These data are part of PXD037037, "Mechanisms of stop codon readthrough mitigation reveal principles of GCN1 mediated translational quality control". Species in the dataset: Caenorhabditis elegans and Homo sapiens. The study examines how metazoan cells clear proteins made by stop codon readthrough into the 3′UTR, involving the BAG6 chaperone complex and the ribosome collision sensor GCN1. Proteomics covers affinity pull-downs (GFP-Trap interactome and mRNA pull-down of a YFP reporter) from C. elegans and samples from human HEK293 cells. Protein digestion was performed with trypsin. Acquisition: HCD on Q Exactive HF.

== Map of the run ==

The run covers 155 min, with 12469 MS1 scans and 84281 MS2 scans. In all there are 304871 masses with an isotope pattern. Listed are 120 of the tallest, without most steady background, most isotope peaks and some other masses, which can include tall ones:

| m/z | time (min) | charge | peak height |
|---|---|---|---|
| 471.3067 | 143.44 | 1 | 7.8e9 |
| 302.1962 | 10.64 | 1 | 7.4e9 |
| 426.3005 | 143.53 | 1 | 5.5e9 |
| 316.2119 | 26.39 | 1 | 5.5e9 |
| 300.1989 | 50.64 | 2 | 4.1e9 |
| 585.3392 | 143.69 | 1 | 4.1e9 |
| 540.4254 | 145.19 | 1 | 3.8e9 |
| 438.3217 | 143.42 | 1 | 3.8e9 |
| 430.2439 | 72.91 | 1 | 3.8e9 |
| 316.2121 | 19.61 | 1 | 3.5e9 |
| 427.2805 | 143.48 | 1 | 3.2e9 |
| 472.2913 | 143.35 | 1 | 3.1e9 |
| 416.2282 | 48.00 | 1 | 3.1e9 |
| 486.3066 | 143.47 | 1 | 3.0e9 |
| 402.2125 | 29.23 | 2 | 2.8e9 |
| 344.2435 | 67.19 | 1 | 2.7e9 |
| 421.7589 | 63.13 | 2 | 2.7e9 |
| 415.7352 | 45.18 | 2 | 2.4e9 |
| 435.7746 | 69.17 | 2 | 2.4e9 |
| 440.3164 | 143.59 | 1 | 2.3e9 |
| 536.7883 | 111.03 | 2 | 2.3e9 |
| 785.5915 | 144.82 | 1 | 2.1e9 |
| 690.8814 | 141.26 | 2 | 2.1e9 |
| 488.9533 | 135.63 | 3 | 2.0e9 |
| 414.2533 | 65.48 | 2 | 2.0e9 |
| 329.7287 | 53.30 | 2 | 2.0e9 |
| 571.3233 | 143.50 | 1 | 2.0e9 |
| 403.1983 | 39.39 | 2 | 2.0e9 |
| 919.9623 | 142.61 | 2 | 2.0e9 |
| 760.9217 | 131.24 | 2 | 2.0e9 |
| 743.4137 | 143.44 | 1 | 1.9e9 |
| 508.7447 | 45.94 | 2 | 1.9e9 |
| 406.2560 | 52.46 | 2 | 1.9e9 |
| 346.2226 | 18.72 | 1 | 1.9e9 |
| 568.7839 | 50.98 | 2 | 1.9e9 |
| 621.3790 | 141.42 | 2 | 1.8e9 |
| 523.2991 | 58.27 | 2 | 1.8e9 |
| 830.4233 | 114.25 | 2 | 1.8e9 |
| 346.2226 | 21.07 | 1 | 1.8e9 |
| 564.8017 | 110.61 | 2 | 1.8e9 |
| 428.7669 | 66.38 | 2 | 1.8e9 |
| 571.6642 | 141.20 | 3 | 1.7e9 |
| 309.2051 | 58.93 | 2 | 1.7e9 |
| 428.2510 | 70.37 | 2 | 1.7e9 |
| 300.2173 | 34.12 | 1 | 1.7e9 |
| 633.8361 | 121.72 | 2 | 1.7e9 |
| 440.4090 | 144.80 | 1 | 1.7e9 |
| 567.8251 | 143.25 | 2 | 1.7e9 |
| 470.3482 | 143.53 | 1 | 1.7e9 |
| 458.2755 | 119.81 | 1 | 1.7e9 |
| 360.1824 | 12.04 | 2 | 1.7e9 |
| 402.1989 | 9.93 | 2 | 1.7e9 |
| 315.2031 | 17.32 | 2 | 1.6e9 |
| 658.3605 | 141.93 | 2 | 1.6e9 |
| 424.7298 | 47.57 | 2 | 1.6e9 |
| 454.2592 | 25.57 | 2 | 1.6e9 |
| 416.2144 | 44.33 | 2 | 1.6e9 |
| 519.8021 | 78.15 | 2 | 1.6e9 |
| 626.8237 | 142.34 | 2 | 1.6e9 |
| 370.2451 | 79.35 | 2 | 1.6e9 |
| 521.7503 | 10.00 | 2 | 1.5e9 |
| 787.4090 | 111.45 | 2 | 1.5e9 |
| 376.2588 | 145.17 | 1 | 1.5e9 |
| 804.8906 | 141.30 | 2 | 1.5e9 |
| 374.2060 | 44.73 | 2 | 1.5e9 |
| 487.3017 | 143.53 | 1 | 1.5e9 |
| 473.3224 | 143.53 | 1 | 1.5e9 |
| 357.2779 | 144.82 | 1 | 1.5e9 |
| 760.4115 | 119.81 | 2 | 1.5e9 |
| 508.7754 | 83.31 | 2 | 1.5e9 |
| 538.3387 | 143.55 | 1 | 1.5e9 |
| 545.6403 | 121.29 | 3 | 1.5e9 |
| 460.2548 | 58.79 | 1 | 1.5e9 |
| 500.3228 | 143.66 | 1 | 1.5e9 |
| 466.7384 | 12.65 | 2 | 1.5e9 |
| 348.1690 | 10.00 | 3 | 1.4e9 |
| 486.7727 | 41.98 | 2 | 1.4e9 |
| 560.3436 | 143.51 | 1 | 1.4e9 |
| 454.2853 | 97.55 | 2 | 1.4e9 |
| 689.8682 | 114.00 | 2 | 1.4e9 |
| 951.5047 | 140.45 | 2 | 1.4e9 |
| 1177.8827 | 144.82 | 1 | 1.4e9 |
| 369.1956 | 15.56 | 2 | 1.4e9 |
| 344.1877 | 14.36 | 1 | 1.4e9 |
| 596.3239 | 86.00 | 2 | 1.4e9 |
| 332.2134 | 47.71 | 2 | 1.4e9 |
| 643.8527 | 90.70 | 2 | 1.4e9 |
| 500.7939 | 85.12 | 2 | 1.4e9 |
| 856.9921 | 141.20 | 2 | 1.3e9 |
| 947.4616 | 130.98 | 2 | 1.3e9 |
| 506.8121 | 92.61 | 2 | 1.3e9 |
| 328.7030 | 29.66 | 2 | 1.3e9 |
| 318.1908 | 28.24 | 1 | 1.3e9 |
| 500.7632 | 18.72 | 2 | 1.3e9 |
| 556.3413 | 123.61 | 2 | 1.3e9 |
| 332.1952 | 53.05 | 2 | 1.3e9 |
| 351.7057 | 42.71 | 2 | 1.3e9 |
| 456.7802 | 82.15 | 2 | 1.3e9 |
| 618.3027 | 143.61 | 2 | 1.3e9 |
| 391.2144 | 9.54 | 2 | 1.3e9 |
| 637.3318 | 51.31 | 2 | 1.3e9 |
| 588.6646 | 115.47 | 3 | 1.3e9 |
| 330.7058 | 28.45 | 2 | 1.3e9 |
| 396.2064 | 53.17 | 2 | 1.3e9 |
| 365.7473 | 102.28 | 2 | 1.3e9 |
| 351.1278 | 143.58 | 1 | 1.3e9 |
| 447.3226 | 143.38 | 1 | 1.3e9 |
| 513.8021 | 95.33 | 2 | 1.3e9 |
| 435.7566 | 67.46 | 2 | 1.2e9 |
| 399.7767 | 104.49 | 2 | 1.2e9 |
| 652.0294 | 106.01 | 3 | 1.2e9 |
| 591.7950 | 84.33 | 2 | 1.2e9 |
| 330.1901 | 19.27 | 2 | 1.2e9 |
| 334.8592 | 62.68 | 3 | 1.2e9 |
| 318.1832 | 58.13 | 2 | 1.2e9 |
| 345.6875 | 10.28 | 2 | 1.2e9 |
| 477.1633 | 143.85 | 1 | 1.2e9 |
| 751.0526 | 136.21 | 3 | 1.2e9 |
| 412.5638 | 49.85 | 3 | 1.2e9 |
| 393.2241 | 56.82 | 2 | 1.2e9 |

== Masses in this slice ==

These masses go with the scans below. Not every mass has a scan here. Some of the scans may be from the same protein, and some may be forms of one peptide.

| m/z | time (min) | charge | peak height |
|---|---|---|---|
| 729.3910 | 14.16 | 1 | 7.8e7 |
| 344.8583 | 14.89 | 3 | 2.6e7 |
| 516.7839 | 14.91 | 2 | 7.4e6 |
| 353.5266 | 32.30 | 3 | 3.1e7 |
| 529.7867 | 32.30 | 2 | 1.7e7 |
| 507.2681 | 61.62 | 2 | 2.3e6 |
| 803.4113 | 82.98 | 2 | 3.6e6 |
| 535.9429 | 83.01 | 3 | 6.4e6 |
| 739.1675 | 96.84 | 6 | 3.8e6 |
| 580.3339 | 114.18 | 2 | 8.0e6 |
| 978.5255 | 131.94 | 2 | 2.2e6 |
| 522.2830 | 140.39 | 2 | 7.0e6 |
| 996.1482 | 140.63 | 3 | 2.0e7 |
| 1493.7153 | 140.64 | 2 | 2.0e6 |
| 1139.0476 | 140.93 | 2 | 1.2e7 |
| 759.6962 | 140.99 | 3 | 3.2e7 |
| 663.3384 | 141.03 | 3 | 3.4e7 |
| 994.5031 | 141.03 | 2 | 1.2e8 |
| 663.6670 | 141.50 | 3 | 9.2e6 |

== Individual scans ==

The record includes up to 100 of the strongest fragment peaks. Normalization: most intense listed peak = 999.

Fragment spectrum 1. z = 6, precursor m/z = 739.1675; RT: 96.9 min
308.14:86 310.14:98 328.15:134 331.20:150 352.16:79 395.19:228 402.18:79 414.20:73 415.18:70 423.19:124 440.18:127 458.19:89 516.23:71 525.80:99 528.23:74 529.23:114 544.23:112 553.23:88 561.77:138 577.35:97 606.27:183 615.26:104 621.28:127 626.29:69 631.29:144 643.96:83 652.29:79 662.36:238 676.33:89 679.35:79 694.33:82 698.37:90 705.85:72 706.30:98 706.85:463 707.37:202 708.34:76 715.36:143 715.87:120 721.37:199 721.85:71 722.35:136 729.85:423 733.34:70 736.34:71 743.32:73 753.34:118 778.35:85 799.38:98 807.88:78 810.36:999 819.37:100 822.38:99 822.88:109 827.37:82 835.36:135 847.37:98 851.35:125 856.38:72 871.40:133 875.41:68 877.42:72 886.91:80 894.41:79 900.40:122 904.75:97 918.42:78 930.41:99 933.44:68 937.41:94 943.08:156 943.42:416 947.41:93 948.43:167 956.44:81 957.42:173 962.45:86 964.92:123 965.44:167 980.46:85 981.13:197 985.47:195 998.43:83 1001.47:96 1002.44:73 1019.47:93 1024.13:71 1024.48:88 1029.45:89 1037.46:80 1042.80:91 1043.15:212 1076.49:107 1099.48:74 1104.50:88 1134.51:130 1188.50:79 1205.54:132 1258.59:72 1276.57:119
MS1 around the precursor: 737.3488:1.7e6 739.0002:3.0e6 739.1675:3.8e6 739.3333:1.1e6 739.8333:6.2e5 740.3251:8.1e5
Peak identities: {"y17^2+": 943.42, "y6": 662.36, "a4": 395.19, "y9": 985.47, "y25^3+": 943.08, "y3": 331.20, "y10^2+": 561.77, "b22-NH3^2+": 1205.54, "b4": 423.19, "y15^2+ iso1": 822.88, "y29^3+": 1076.49, "b8-H2O": 819.37, "y15^2+": 822.38, "y24^3+": 904.75, "y28^3+": 1042.80, "b10": 1037.46, "y16^2+": 886.91, "y11^2+": 626.29}
Putative peptide: TTGYPETSEAYTGELDTTDRTHDLEGTSFEHGEHPAYSPK with an M+3 precursor
Probability correct: 90%

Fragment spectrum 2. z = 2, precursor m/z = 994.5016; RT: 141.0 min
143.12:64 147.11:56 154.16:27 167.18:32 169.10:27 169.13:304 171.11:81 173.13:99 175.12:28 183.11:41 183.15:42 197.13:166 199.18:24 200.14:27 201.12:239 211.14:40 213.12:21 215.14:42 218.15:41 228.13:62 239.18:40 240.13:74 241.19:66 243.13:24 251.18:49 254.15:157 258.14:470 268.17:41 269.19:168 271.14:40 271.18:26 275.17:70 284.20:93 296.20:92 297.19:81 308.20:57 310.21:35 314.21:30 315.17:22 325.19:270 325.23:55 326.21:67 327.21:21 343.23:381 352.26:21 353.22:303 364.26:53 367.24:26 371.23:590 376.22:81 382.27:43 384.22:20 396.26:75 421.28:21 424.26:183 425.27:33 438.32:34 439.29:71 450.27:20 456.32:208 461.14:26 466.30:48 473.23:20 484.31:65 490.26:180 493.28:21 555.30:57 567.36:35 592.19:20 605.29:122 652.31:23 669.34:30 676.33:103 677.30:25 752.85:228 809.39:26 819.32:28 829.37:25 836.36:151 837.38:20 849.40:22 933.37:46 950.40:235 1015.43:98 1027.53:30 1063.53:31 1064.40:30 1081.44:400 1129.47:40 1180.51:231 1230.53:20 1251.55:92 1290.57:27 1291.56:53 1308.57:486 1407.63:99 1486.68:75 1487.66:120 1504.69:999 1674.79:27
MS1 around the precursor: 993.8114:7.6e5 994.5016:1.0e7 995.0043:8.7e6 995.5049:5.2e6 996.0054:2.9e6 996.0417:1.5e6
Peak identities: {"y15": 1504.69, "b4": 371.23, "y13": 1308.57, "y3-NH3": 258.14, "y10": 1081.44, "a4": 343.23, "internal PV-CO": 169.13, "b4-H2O": 353.22, "internal PVGA": 325.19, "b2": 201.12, "y9": 950.40, "y11": 1180.51, "y15^2+": 752.85, "a5": 456.32, "internal PVGAV": 424.26, "y5": 490.26, "internal PV": 197.13, "internal PVG": 254.15, "y8": 836.36, "y6": 605.29, "y15-NH3": 1487.66, "y7": 676.33, "y14": 1407.63, "a2": 173.13, "internal LGL": 284.20, "b3-H2O": 296.20, "y12": 1251.55, "internal LG": 171.11, "y4": 376.22, "y15-H2O": 1486.68, "y3": 275.17, "b5": 484.31, "internal LG-CO": 143.12, "internal VGA": 228.13, "internal PVGAVM": 555.30, "y1": 147.11, "b5-H2O": 466.30, "y9-NH3": 933.37, "internal LP-CO": 183.15, "y2": 218.15, "b2-H2O": 183.11, "internal GLP": 268.17, "internal LP": 211.14, "internal LPV": 310.21, "b3": 314.21, "y2-H2O": 200.14, "y17": 1674.79, "internal GLPV": 367.24, "y16^2+": 809.39, "internal NC[+57.0215]AD": 461.14, "internal VGAV": 327.21}
Putative peptide: ISLGLPVGAVMNC[+57.0215]ADNTGAK
Probability correct: 99%

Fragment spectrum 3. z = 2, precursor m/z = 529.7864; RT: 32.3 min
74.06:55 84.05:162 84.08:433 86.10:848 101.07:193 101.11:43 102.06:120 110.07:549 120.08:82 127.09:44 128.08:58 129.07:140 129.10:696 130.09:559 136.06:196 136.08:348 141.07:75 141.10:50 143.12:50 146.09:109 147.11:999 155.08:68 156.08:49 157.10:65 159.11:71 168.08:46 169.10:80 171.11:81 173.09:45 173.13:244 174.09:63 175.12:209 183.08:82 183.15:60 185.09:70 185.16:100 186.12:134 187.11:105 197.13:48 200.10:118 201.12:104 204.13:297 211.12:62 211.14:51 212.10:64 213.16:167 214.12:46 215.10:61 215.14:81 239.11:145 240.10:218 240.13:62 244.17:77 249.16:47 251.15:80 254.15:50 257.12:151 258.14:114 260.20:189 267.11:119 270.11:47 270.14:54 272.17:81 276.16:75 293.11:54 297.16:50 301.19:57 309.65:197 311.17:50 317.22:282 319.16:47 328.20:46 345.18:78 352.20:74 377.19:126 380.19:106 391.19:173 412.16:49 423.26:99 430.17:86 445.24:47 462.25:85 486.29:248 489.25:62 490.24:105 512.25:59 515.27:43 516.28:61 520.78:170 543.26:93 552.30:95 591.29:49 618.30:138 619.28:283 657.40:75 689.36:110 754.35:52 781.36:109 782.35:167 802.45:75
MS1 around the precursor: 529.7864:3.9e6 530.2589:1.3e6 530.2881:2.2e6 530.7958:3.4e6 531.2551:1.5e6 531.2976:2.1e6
Peak identities: {"y1": 147.11, "immonium L/I": 86.10, "y1-H2O": 129.10, "y1-NH3": 130.09, "immonium H": 110.07, "immonium K-NH3": 84.08, "immonium Y": 136.08, "b5-NH3": 619.28, "b2-NH3": 240.10, "b5-H2O^2+": 309.65, "a1": 101.07, "y2": 260.20, "b6-H2O^2+": 391.19, "precursor-H2O^2+": 520.78, "b6-NH3": 782.35, "immonium E-H2O": 84.05, "b2": 257.12, "b2-H2O": 239.11, "b5-H2O": 618.30, "immonium E": 102.06, "internal HE": 267.11, "y5": 689.36, "b6-H2O": 781.36, "internal LHE": 380.19, "b4-NH3": 490.24, "y3": 423.26, "y4": 552.30, "internal LHEY": 543.26, "internal HEY": 430.17, "internal LH": 251.15, "y5^2+": 345.18, "y6": 802.45, "b3-H2O": 352.20, "b4-H2O": 489.25, "internal EY": 293.11, "internal HEY-H2O": 412.16, "immonium K": 101.11}
Putative peptide: QQLHEYIK
Probability correct: 99%

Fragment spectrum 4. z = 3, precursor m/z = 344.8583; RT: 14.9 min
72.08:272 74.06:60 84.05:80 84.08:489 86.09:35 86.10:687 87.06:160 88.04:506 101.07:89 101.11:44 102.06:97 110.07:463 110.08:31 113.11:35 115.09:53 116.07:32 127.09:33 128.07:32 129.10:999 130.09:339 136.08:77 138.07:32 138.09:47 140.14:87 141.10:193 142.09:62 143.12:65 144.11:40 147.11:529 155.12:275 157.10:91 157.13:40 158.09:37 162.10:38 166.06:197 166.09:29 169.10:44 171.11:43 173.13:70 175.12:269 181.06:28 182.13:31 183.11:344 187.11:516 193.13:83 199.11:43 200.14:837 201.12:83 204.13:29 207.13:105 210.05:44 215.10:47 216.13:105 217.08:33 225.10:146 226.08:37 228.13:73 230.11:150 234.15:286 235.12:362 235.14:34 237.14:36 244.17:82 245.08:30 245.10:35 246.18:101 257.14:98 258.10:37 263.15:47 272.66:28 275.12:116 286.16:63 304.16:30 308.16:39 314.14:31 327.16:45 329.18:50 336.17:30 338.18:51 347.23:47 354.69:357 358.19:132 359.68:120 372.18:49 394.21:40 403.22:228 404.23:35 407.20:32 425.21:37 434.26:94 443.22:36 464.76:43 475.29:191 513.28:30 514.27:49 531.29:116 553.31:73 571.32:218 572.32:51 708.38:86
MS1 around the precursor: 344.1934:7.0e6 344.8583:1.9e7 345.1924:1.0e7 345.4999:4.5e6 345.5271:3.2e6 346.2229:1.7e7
Peak identities: {"y1-H2O": 129.10, "a2": 200.14, "immonium L/I": 86.10, "y1": 147.11, "immonium K-NH3": 84.08, "immonium H": 110.07, "y6^2+": 354.69, "y1-NH3": 130.09, "y2": 234.15, "y7^2+": 403.22, "y5": 571.32, "a1": 87.06, "y2-H2O": 216.13, "y4": 434.26, "y6": 708.38, "y5-H2O": 553.31, "b2": 228.13, "y5^2+": 286.16, "y1^2+": 74.06, "internal HSL": 338.18, "internal PHH": 372.18, "y3": 347.23, "immonium K": 101.11, "y7-H2O^2+": 394.21, "b3-NH3": 308.16, "internal HSLS": 425.21}
Putative peptide: NLPHHSLSK
Probability correct: 99%

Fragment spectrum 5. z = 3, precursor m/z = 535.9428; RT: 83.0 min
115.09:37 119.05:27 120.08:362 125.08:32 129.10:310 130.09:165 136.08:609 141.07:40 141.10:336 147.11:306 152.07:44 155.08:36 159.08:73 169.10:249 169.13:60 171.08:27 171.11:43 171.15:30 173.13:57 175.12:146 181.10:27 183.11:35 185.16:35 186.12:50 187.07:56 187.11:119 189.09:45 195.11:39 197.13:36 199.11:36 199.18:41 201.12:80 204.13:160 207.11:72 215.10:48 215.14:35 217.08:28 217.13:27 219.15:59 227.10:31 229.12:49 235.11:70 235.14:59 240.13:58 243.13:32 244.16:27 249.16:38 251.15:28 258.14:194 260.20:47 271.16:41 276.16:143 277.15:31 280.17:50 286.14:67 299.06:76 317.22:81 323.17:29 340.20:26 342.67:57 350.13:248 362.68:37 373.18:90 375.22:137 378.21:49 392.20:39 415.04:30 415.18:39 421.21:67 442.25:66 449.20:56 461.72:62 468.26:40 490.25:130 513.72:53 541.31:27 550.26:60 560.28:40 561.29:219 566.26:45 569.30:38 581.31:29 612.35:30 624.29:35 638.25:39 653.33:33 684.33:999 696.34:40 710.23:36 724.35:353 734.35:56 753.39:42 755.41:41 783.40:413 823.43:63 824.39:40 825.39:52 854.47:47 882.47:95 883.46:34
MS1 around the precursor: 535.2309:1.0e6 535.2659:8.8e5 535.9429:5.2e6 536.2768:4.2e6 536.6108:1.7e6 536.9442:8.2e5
Peak identities: {"b6": 684.33, "immonium Y": 136.08, "b7": 783.40, "y6": 724.35, "y1-H2O": 129.10, "y1": 147.11, "internal YAD": 350.13, "y5": 561.29, "y2-H2O": 258.14, "y1-NH3": 130.09, "y2": 276.16, "y3": 375.22, "y4": 490.25, "internal VD-CO": 187.11, "b8": 882.47, "b3": 373.18, "internal VE-CO": 201.12, "internal AD-CO": 159.08, "internal YA-CO": 207.11, "internal YA": 235.11, "internal ADV": 286.14, "y7": 823.43, "internal PV-CO": 169.13, "b6^2+": 342.67, "internal AD": 187.07, "internal VYAD": 449.20, "internal VE": 229.12, "internal VD": 215.10, "a8": 854.47, "a2": 189.09, "a7": 755.41, "y10-NH3^2+": 560.28, "internal RPVD": 468.26, "internal ADVE": 415.18, "b7^2+": 392.20, "b5": 569.30, "y6^2+": 362.68, "internal PV": 197.13, "b2": 217.08, "a5": 541.31}
Putative peptide: SERPVDVVYADVEK
Probability correct: 99%

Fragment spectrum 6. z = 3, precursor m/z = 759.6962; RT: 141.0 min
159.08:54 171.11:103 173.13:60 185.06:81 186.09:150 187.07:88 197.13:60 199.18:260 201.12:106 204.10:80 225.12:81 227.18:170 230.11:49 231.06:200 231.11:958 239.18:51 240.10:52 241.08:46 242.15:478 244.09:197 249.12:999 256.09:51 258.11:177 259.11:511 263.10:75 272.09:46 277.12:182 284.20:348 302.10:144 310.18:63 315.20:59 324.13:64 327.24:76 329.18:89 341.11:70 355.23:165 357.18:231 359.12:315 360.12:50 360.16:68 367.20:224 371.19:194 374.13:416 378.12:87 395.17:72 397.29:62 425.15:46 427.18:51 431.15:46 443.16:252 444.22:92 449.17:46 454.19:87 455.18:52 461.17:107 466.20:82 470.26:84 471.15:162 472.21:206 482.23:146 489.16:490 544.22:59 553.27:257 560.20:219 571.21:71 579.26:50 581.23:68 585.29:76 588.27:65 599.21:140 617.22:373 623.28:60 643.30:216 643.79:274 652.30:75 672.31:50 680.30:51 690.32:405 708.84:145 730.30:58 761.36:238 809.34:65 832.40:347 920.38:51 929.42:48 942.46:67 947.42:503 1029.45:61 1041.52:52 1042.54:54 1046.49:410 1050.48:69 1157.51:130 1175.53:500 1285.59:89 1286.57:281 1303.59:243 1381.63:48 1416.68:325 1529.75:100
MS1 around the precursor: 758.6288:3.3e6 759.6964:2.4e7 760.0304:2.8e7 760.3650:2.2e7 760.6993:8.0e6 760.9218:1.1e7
Peak identities: {"a2": 249.12, "b2-H2O": 259.11, "y9": 947.42, "y11": 1175.53, "b4-H2O": 489.16, "internal LQ": 242.15, "b3-H2O": 374.13, "y10": 1046.49, "y6": 690.32, "b6-H2O": 617.22, "internal GLI": 284.20, "y8": 832.40, "y13": 1416.68, "internal DDAG": 359.12, "y12-NH3": 1286.57, "y12-NH3^2+": 643.79, "internal LI-CO": 199.18, "y5": 553.27, "y12": 1303.59, "y7": 761.36, "internal QEV": 357.18, "y3": 367.20, "b5-H2O": 560.20, "y12-H2O^2+": 643.30, "internal QEVD": 472.21, "internal DD": 231.06, "internal DAG": 244.09, "internal LQE": 371.19, "b2": 277.12, "internal QE": 258.11, "internal LI": 227.18, "internal ILQ": 355.23, "y4": 482.23, "y13^2+": 708.84, "internal DDA": 302.10, "y11-H2O": 1157.51, "internal GL": 171.11, "y14": 1529.75, "y12-H2O": 1285.59, "internal DA": 187.07, "internal LQEV": 470.26, "internal FD": 263.10, "y12^2+": 652.30, "internal DAAH": 395.17, "y11^2+": 588.27, "internal HAD": 324.13, "y2": 310.18, "b7-H2O": 730.30, "internal DA-CO": 159.08, "internal QE-H2O": 240.10, "y6-H2O": 672.31, "y11-H2O^2+": 579.26, "internal QE-CO": 230.11, "y9-H2O": 929.42, "internal FDDA": 449.17}
Putative peptide: EFDDAGLILQEVDAAHADGYK
Probability correct: 99%

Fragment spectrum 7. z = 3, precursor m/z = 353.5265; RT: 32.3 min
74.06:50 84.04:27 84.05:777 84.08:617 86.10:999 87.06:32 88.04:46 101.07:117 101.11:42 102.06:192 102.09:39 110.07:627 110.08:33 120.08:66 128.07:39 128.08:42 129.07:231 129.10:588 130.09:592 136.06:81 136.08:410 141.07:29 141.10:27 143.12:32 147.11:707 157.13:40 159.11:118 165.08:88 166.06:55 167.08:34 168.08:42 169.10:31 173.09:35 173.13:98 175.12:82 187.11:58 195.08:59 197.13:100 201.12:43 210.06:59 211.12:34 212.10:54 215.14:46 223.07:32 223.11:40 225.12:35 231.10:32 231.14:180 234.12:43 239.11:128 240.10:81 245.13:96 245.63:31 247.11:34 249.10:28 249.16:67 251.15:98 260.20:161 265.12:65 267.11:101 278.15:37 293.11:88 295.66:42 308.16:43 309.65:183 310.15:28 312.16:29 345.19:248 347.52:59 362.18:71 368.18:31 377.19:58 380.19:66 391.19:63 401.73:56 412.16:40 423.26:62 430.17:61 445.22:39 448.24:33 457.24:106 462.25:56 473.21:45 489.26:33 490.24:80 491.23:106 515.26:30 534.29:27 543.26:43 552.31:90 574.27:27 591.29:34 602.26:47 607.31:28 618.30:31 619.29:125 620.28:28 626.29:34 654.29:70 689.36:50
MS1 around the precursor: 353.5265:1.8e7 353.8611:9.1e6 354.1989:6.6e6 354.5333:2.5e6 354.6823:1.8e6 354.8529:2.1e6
Same neutral mass as scan 3, at another charge and at about the same time. Recurring here: that scan's y1, y2, y3, y4, y5 and y5^2+.
Peak identities: {"immonium L/I": 86.10, "immonium E-H2O": 84.05, "y1": 147.11, "immonium H": 110.07, "immonium K-NH3": 84.08, "y1-NH3": 130.09, "y1-H2O": 129.10, "immonium Y": 136.08, "y5^2+": 345.19, "immonium E": 102.06, "b5-H2O^2+": 309.65, "y2": 260.20, "b2-H2O": 239.11, "b5-NH3": 619.29, "a1": 101.07, "y7-NH3^2+": 457.24, "internal HE": 267.11, "internal LH": 251.15, "b4-H2O^2+": 245.13, "y4": 552.31, "internal EY": 293.11, "b2-NH3": 240.10, "b4-NH3": 490.24, "internal LHE-H2O": 362.18, "internal LHE": 380.19, "internal EY-CO": 265.12, "b6-H2O^2+": 391.19, "y3": 423.26, "internal HEY": 430.17, "precursor-H2O^3+": 347.52, "y6^2+": 401.73, "y1^2+": 74.06, "y5": 689.36, "internal LHEY": 543.26, "immonium K": 101.11, "internal HEY-H2O": 412.16, "b4-H2O": 489.26, "b5-H2O": 618.30, "b4-NH3^2+": 245.63, "b5-NH3^2+": 310.15, "internal HE-H2O": 249.10, "y4-H2O": 534.29}
Putative peptide: QQLHEYIK
Probability correct: 99%

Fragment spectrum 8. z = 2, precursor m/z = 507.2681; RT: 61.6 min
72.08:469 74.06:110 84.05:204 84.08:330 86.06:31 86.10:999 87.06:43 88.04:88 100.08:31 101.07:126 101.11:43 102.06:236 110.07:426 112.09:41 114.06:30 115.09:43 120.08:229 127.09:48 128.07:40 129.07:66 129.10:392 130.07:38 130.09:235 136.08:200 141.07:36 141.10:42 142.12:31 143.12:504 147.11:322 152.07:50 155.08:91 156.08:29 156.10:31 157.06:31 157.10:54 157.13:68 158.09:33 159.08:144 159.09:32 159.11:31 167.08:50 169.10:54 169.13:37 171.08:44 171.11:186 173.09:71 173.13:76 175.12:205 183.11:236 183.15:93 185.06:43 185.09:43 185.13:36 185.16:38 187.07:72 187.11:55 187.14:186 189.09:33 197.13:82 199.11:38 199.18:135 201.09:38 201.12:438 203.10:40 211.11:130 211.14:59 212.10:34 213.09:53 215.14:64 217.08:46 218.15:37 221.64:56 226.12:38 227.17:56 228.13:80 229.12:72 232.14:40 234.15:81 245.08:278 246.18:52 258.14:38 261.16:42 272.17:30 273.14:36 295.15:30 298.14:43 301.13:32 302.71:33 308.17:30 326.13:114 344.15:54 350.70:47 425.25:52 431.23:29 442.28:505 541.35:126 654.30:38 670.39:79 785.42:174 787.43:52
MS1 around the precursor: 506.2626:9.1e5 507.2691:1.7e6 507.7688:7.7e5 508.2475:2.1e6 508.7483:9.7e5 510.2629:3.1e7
Peak identities: {"immonium L/I": 86.10, "y4": 442.28, "immonium V": 72.08, "a2": 201.12, "a1": 102.06, "y1": 175.12, "immonium E-H2O": 84.05, "y7": 785.42, "b2-H2O": 211.11, "y5": 541.35, "b3-H2O": 326.13, "immonium D": 88.04, "y6": 670.39, "b2": 229.12, "y4^2+": 221.64, "b3": 344.15, "y4-NH3": 425.25, "immonium R-NH3": 112.09, "y2": 232.14, "y1-NH3": 158.09}
Putative peptide: EVDEVPIGR
Probability correct: 99%

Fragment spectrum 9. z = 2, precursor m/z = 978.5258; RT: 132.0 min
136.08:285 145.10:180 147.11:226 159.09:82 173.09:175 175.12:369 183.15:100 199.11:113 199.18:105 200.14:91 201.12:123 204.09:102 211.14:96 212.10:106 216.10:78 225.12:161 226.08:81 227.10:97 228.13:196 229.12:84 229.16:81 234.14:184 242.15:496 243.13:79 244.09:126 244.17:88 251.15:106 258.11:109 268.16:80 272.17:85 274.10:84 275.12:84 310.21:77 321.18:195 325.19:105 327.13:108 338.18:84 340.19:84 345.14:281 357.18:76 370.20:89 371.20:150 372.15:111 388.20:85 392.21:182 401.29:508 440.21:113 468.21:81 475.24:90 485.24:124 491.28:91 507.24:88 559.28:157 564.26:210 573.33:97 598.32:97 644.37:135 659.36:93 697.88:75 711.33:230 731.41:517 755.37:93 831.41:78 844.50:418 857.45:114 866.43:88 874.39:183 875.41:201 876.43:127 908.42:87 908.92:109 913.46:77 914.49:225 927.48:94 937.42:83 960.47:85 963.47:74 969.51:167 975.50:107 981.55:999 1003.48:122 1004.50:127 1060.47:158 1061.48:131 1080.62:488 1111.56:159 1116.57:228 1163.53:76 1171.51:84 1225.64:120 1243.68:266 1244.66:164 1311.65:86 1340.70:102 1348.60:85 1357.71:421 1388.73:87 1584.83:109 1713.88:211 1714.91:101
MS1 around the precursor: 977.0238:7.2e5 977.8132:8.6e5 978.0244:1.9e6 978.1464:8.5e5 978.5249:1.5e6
Peak identities: {"y9": 981.55, "y7": 731.41, "y3": 401.29, "b2": 242.15, "y10": 1080.62, "y12": 1357.71, "y8": 844.50, "y1": 175.12, "immonium Y": 136.08, "y11": 1243.68, "y15": 1713.88, "internal NL": 228.13, "precursor-NH3^2+": 969.51, "b2-NH3": 225.12, "b9": 1111.56, "b3": 371.20, "y6": 644.37, "internal EN": 244.09, "b4": 485.24, "internal LS": 201.12, "y15^2+": 857.45, "internal QEN": 372.15, "internal QE": 258.11, "internal HL": 251.15, "y12-NH3": 1340.70, "b5": 598.32, "y5": 573.33, "y9^2+": 491.28, "internal NL-CO": 200.14, "internal HLS": 338.18, "internal DL": 229.12, "internal EN-H2O": 226.08, "b4-NH3": 468.21, "internal SAG": 216.10, "internal ENL": 357.18}
Putative peptide: IQENLNYVHLSAGDLLR with an M+1 precursor
Probability correct: 99%

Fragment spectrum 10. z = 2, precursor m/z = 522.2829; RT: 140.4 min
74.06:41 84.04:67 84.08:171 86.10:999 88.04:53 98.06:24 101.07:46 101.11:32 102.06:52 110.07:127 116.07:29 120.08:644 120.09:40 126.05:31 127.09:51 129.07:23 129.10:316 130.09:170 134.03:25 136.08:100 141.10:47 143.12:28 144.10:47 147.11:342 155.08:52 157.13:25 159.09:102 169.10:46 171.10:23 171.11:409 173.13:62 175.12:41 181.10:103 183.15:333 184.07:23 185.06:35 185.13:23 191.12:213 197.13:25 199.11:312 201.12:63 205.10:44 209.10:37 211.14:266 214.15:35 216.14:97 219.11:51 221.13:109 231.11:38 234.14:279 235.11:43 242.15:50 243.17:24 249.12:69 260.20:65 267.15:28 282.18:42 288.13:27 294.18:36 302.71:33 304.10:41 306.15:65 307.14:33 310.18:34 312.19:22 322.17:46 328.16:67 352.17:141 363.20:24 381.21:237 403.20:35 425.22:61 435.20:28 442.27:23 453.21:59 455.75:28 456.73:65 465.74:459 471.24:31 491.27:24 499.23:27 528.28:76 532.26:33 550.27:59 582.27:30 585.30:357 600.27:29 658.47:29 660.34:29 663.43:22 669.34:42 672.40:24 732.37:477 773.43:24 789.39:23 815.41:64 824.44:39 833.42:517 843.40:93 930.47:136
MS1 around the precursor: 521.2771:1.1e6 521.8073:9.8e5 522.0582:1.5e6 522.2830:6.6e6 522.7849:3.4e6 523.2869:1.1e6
Peak identities: {"immonium L/I": 86.10, "immonium F": 120.08, "y7": 833.42, "y6": 732.37, "y8^2+": 465.74, "internal PT-CO": 171.11, "y5": 585.30, "y1": 147.11, "a2": 183.15, "y1-H2O": 129.10, "internal PT": 199.11, "y2": 234.14, "b2": 211.14, "y3": 381.21, "immonium K-NH3": 84.08, "y1-NH3": 130.09, "internal FGF": 352.17, "y8": 930.47, "internal TF-CO": 221.13, "internal PT-H2O": 181.10, "y2-H2O": 216.14, "y4": 528.28, "internal TF": 249.12, "internal TFG": 306.15, "y8-H2O^2+": 456.73, "y7-H2O": 815.41, "internal TFGF": 453.21, "internal PTFGF": 550.27, "internal FG": 205.10, "internal FS": 235.11, "immonium T": 74.06, "internal TF-H2O": 231.11, "b3-H2O": 294.18, "internal PTFG": 403.20, "immonium K": 101.11, "internal FGFF": 499.23, "internal TFG-H2O": 288.13, "y3-H2O": 363.20, "b3": 312.19}
Putative peptide: LPTFGFFSK
Probability correct: 99%

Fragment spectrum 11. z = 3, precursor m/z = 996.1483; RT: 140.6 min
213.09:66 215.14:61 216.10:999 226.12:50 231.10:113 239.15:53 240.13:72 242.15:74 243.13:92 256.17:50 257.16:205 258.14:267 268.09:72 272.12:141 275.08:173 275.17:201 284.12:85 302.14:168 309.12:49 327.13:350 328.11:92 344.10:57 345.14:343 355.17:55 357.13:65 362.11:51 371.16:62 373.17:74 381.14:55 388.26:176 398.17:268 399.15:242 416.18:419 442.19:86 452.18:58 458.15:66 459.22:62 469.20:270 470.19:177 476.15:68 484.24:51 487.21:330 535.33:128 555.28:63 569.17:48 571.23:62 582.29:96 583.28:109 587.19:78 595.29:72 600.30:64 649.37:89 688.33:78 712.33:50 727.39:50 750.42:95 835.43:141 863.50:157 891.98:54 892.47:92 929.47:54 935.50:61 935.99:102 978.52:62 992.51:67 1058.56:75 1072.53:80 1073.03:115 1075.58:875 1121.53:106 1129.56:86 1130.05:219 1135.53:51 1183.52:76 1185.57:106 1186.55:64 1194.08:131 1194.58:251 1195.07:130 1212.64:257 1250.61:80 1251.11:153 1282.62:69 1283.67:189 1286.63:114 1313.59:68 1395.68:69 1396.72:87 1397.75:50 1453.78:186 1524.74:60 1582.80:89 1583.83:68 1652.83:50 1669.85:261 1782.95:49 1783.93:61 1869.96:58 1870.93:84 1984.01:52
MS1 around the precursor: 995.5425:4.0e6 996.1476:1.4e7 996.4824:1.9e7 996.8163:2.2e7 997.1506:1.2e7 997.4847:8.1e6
Peak identities: {"b2": 216.10, "y9": 1075.58, "b4": 416.18, "b3-H2O": 327.13, "b3": 345.14, "b5": 487.21, "b5-H2O": 469.20, "b4-H2O": 398.17, "y2-NH3": 258.14, "y15": 1669.85, "y10": 1212.64, "y21^2+ iso1": 1194.58, "b4-NH3": 399.15, "y2-H2O": 257.16, "y2": 275.17, "y11": 1283.67, "y13": 1453.78, "b5-NH3": 470.19, "y3": 388.26, "internal NC[+57.0215]": 275.08, "internal TEA": 302.14, "y7": 863.50, "y22^2+ iso1": 1251.11, "internal EAA": 272.12, "y15^2+": 835.43, "y21^2+": 1194.08, "y4": 535.33, "y19^2+ iso1": 1073.03, "internal TE": 231.10, "b6-NH3": 583.28, "y21-NH3^2+": 1185.57, "y17^2+ iso1": 935.99, "b6-H2O": 582.29, "y6": 750.42, "b3-NH3": 328.11, "internal LE": 243.13, "y14": 1582.80, "y5": 649.37, "y20^2+": 1129.56, "internal TEA-H2O": 284.12, "y22^2+": 1250.61, "y19^2+": 1072.53, "internal PDLTNF": 688.33, "y9-NH3": 1058.56, "internal TEAA": 373.17, "internal LQ": 242.15, "internal NC[+57.0215]NS": 476.15, "y18^2+": 992.51, "internal PD": 213.09, "b6": 600.30, "y8": 978.52, "a5": 459.22, "internal LT": 215.14, "y17^2+": 935.50, "y17": 1869.96, "internal C[+57.0215]NS-H2O": 344.10, "y16^2+": 891.98, "y18": 1984.01, "internal C[+57.0215]NS": 362.11, "y13^2+": 727.39, "b7-NH3": 712.33, "y15-NH3": 1652.83, "internal AAL": 256.17, "y16": 1782.95}
Putative peptide: NTEAALENC[+57.0215]NSISEGLAHPDLTNFLQK
Probability correct: 99%

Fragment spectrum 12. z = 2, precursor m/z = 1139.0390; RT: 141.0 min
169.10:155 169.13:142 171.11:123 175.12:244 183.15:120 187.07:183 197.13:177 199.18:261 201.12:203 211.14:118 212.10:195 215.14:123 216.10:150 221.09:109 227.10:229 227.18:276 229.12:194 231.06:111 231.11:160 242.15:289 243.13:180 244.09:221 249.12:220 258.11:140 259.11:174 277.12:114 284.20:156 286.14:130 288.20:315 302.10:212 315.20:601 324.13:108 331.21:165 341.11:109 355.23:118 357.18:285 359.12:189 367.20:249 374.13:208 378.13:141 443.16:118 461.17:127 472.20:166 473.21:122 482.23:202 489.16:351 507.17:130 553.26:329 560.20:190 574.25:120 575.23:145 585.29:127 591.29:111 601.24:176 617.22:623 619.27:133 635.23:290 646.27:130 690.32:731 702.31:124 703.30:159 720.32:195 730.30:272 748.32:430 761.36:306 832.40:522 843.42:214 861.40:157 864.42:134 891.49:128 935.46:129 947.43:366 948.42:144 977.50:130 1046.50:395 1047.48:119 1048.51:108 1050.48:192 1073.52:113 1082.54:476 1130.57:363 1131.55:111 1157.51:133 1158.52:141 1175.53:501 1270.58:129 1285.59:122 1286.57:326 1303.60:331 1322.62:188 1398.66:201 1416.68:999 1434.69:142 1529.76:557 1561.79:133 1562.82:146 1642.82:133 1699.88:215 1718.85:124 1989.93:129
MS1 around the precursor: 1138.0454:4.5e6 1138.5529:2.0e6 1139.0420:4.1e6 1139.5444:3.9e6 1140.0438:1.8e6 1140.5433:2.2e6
The same neutral mass as scan 6, at another charge and at about the same time. Shared peaks include scan 6's y7, y8, y9, y10, y11, y12, y13 and y14.
Peak identities: {"y13": 1416.68, "y6": 690.32, "b6-H2O": 617.22, "y14": 1529.76, "y8": 832.40, "y11": 1175.53, "b7": 748.32, "y10": 1046.50, "y9": 947.43, "b4-H2O": 489.16, "y12": 1303.60, "y5": 553.26, "y12-NH3": 1286.57, "y7": 761.36, "b6": 635.23, "internal LQ": 242.15, "internal QEV": 357.18, "internal LI": 227.18, "b7-H2O": 730.30, "internal LI-CO": 199.18, "y3": 367.20, "internal DAG": 244.09, "a2": 249.12, "y16": 1699.88, "internal DDA": 302.10, "b3-H2O": 374.13, "internal EV-CO": 201.12, "y4": 482.23, "y13-H2O": 1398.66, "a7": 720.32, "internal EV": 229.12, "b5-H2O": 560.20, "internal DDAG": 359.12, "internal DA": 187.07, "b2-H2O": 259.11, "b8": 861.40, "internal GLI": 284.20, "y11-NH3": 1158.52, "internal FDD": 378.13, "internal QE": 258.11, "y11-H2O": 1157.51, "b4": 507.17, "internal VDA": 286.14, "internal GL": 171.11, "y12-H2O": 1285.59, "internal ILQ": 355.23, "b2": 277.12, "internal DD": 231.06, "internal GY": 221.09, "internal HAD": 324.13}
Putative peptide: EFDDAGLILQEVDAAHADGYK
Probability correct: 99%

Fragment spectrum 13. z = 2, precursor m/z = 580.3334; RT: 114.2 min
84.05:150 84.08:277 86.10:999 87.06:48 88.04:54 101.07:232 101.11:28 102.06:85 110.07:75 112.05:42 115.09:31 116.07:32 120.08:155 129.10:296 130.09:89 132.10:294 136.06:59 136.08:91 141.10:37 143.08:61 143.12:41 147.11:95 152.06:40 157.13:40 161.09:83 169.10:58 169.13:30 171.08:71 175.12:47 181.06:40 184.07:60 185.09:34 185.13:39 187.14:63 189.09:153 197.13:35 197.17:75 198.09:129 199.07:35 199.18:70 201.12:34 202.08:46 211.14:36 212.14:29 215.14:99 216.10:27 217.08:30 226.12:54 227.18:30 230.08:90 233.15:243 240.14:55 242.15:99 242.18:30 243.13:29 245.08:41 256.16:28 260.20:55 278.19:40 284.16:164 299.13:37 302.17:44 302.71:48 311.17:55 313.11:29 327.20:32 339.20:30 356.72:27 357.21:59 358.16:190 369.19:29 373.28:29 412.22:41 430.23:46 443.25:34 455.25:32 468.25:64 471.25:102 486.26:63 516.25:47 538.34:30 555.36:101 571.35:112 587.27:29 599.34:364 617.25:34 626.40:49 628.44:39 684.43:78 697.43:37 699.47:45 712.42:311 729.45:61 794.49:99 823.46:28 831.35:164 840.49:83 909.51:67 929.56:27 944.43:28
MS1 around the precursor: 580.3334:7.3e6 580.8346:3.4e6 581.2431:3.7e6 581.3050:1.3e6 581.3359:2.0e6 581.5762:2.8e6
Peak identities: {"immonium L/I": 86.10, "b5": 599.34, "b6": 712.42, "y1": 132.10, "immonium K-NH3": 84.08, "y2": 233.15, "immonium Q": 101.07, "internal LDE": 358.16, "immonium E-H2O": 84.05, "a5": 571.35, "internal LDEI": 471.25, "y2-H2O": 215.14, "immonium E": 102.06, "b7": 840.49, "a6": 684.43, "b8-H2O": 909.51, "b4-H2O": 468.25, "b4": 486.26, "b3": 357.21, "immonium D": 88.04, "y4-H2O": 430.23, "y3-H2O": 302.17, "b8-H2O^2+": 455.25, "b3-H2O": 339.20, "b2": 242.18, "b7-NH3": 823.46, "a1": 101.11, "b6^2+": 356.72}
Putative peptide: KLDEIIQSTL
Probability correct: 99%

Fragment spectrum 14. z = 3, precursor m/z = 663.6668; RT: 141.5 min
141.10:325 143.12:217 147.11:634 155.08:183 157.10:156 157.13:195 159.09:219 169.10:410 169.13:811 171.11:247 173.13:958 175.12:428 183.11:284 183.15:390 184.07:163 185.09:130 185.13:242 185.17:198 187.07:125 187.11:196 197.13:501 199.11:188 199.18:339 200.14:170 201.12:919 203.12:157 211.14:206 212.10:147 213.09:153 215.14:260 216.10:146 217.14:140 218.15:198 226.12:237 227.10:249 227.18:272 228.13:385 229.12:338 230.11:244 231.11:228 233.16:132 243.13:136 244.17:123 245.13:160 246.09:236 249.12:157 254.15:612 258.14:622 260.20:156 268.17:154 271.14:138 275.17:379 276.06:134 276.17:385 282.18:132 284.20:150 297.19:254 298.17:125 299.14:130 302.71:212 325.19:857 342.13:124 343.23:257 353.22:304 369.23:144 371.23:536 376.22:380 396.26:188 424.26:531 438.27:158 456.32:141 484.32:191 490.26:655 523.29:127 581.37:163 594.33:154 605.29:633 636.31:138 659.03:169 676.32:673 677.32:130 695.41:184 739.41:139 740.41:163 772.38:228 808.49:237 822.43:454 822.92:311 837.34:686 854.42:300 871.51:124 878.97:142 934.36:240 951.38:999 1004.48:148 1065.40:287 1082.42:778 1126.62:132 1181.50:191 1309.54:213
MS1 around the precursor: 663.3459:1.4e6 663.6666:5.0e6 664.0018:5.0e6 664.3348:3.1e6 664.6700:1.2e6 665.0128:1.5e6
Peak identities: -
Putative peptide: unassigned

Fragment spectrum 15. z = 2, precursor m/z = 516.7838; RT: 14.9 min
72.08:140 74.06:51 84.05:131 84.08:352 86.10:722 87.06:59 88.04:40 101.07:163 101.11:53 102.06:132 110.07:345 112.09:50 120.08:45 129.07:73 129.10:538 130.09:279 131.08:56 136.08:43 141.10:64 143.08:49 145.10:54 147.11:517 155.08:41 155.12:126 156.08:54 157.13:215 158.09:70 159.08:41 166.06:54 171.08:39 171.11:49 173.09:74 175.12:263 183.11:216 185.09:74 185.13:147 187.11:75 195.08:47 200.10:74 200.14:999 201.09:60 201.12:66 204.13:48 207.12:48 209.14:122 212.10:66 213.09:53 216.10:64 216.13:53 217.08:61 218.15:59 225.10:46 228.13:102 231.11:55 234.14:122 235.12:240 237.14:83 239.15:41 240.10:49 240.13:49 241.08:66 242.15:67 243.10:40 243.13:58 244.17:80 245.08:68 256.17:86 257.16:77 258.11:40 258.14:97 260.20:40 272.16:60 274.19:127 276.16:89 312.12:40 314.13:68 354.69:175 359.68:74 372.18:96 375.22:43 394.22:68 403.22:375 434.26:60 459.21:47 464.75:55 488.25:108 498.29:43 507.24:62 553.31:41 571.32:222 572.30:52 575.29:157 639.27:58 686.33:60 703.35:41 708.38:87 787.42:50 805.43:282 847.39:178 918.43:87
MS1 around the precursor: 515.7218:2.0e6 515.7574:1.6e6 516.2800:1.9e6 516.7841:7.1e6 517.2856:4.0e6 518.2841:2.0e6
Same neutral mass as scan 4, at another charge and at about the same time. Shared peaks include that scan's b2, y1, y2, y4, y5, y6, y6^2+ and y7^2+.
Peak identities: {"a2": 200.14, "immonium L/I": 86.10, "y1-H2O": 129.10, "y1": 147.11, "y7^2+": 403.22, "immonium K-NH3": 84.08, "immonium H": 110.07, "y7": 805.43, "y1-NH3": 130.09, "y5": 571.32, "y6^2+": 354.69, "y2": 234.14, "b2": 228.13, "internal PHH": 372.18, "y6": 708.38, "y7-H2O^2+": 394.22, "y4": 434.26, "a1": 87.06, "immonium K": 101.11, "y2-H2O": 216.13, "internal PHHSL": 572.30, "y7-H2O": 787.42, "internal PHHS": 459.21, "y5-H2O": 553.31}
Putative peptide: NLPHHSLSK
Probability correct: 99%

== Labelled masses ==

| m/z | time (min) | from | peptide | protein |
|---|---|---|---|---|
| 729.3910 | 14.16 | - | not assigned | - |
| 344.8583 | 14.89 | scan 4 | NLPHHSLSK | nol-56 |
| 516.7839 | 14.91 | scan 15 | NLPHHSLSK | nol-56 |
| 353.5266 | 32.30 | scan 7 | QQLHEYIK | nol-56 |
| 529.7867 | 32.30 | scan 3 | QQLHEYIK | nol-56 |
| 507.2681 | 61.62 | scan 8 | EVDEVPIGR | frm-1 |
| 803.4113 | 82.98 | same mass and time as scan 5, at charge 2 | SERPVDVVYADVEK | F40F8.1 |
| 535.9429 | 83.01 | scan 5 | SERPVDVVYADVEK | F40F8.1 |
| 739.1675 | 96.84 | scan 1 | TTGYPETSEAYTGELDTTDRTHDLEGTSFEHGEHPAYSPK with an M+3 precursor | frm-1 |
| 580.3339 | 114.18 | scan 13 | KLDEIIQSTL | algn-2 |
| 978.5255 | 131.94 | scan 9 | IQENLNYVHLSAGDLLR with an M+1 precursor | F40F8.1 |
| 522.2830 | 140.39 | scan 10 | LPTFGFFSK | frm-1 |
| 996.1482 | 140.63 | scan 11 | NTEAALENC[+57.0215]NSISEGLAHPDLTNFLQK | nol-56 |
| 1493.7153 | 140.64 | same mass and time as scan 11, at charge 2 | NTEAALENC[+57.0215]NSISEGLAHPDLTNFLQK | nol-56 |
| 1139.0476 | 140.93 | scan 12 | EFDDAGLILQEVDAAHADGYK | nol-56 |
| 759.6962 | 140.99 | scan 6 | EFDDAGLILQEVDAAHADGYK | nol-56 |
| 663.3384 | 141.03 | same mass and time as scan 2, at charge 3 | ISLGLPVGAVMNC[+57.0215]ADNTGAK | rpl-23 |
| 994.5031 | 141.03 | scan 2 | ISLGLPVGAVMNC[+57.0215]ADNTGAK | rpl-23 |
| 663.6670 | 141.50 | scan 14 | not assigned | - |

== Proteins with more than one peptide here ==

- Scans 1, 8 and 10: 3 peptides of Moesin/ezrin/radixin homolog 1 (frm-1, G5EEG8). These scans cover residues 1209-1217, 1427-1466 and 4051-4059 of its 4648 residues.
- Scans 3, 4, 6, 7, 11, 12 and 15: 4 peptides of Nucleolar protein 56 (nol-56, Q21276). These scans cover residues 23-43, 58-84, 138-146 and 285-292 of its 486 residues.
- Scans 5 and 9: 2 peptides of UMP-CMP kinase 2 (F40F8.1, Q20230). These scans cover residues 22-38 and 170-183 of its 191 residues.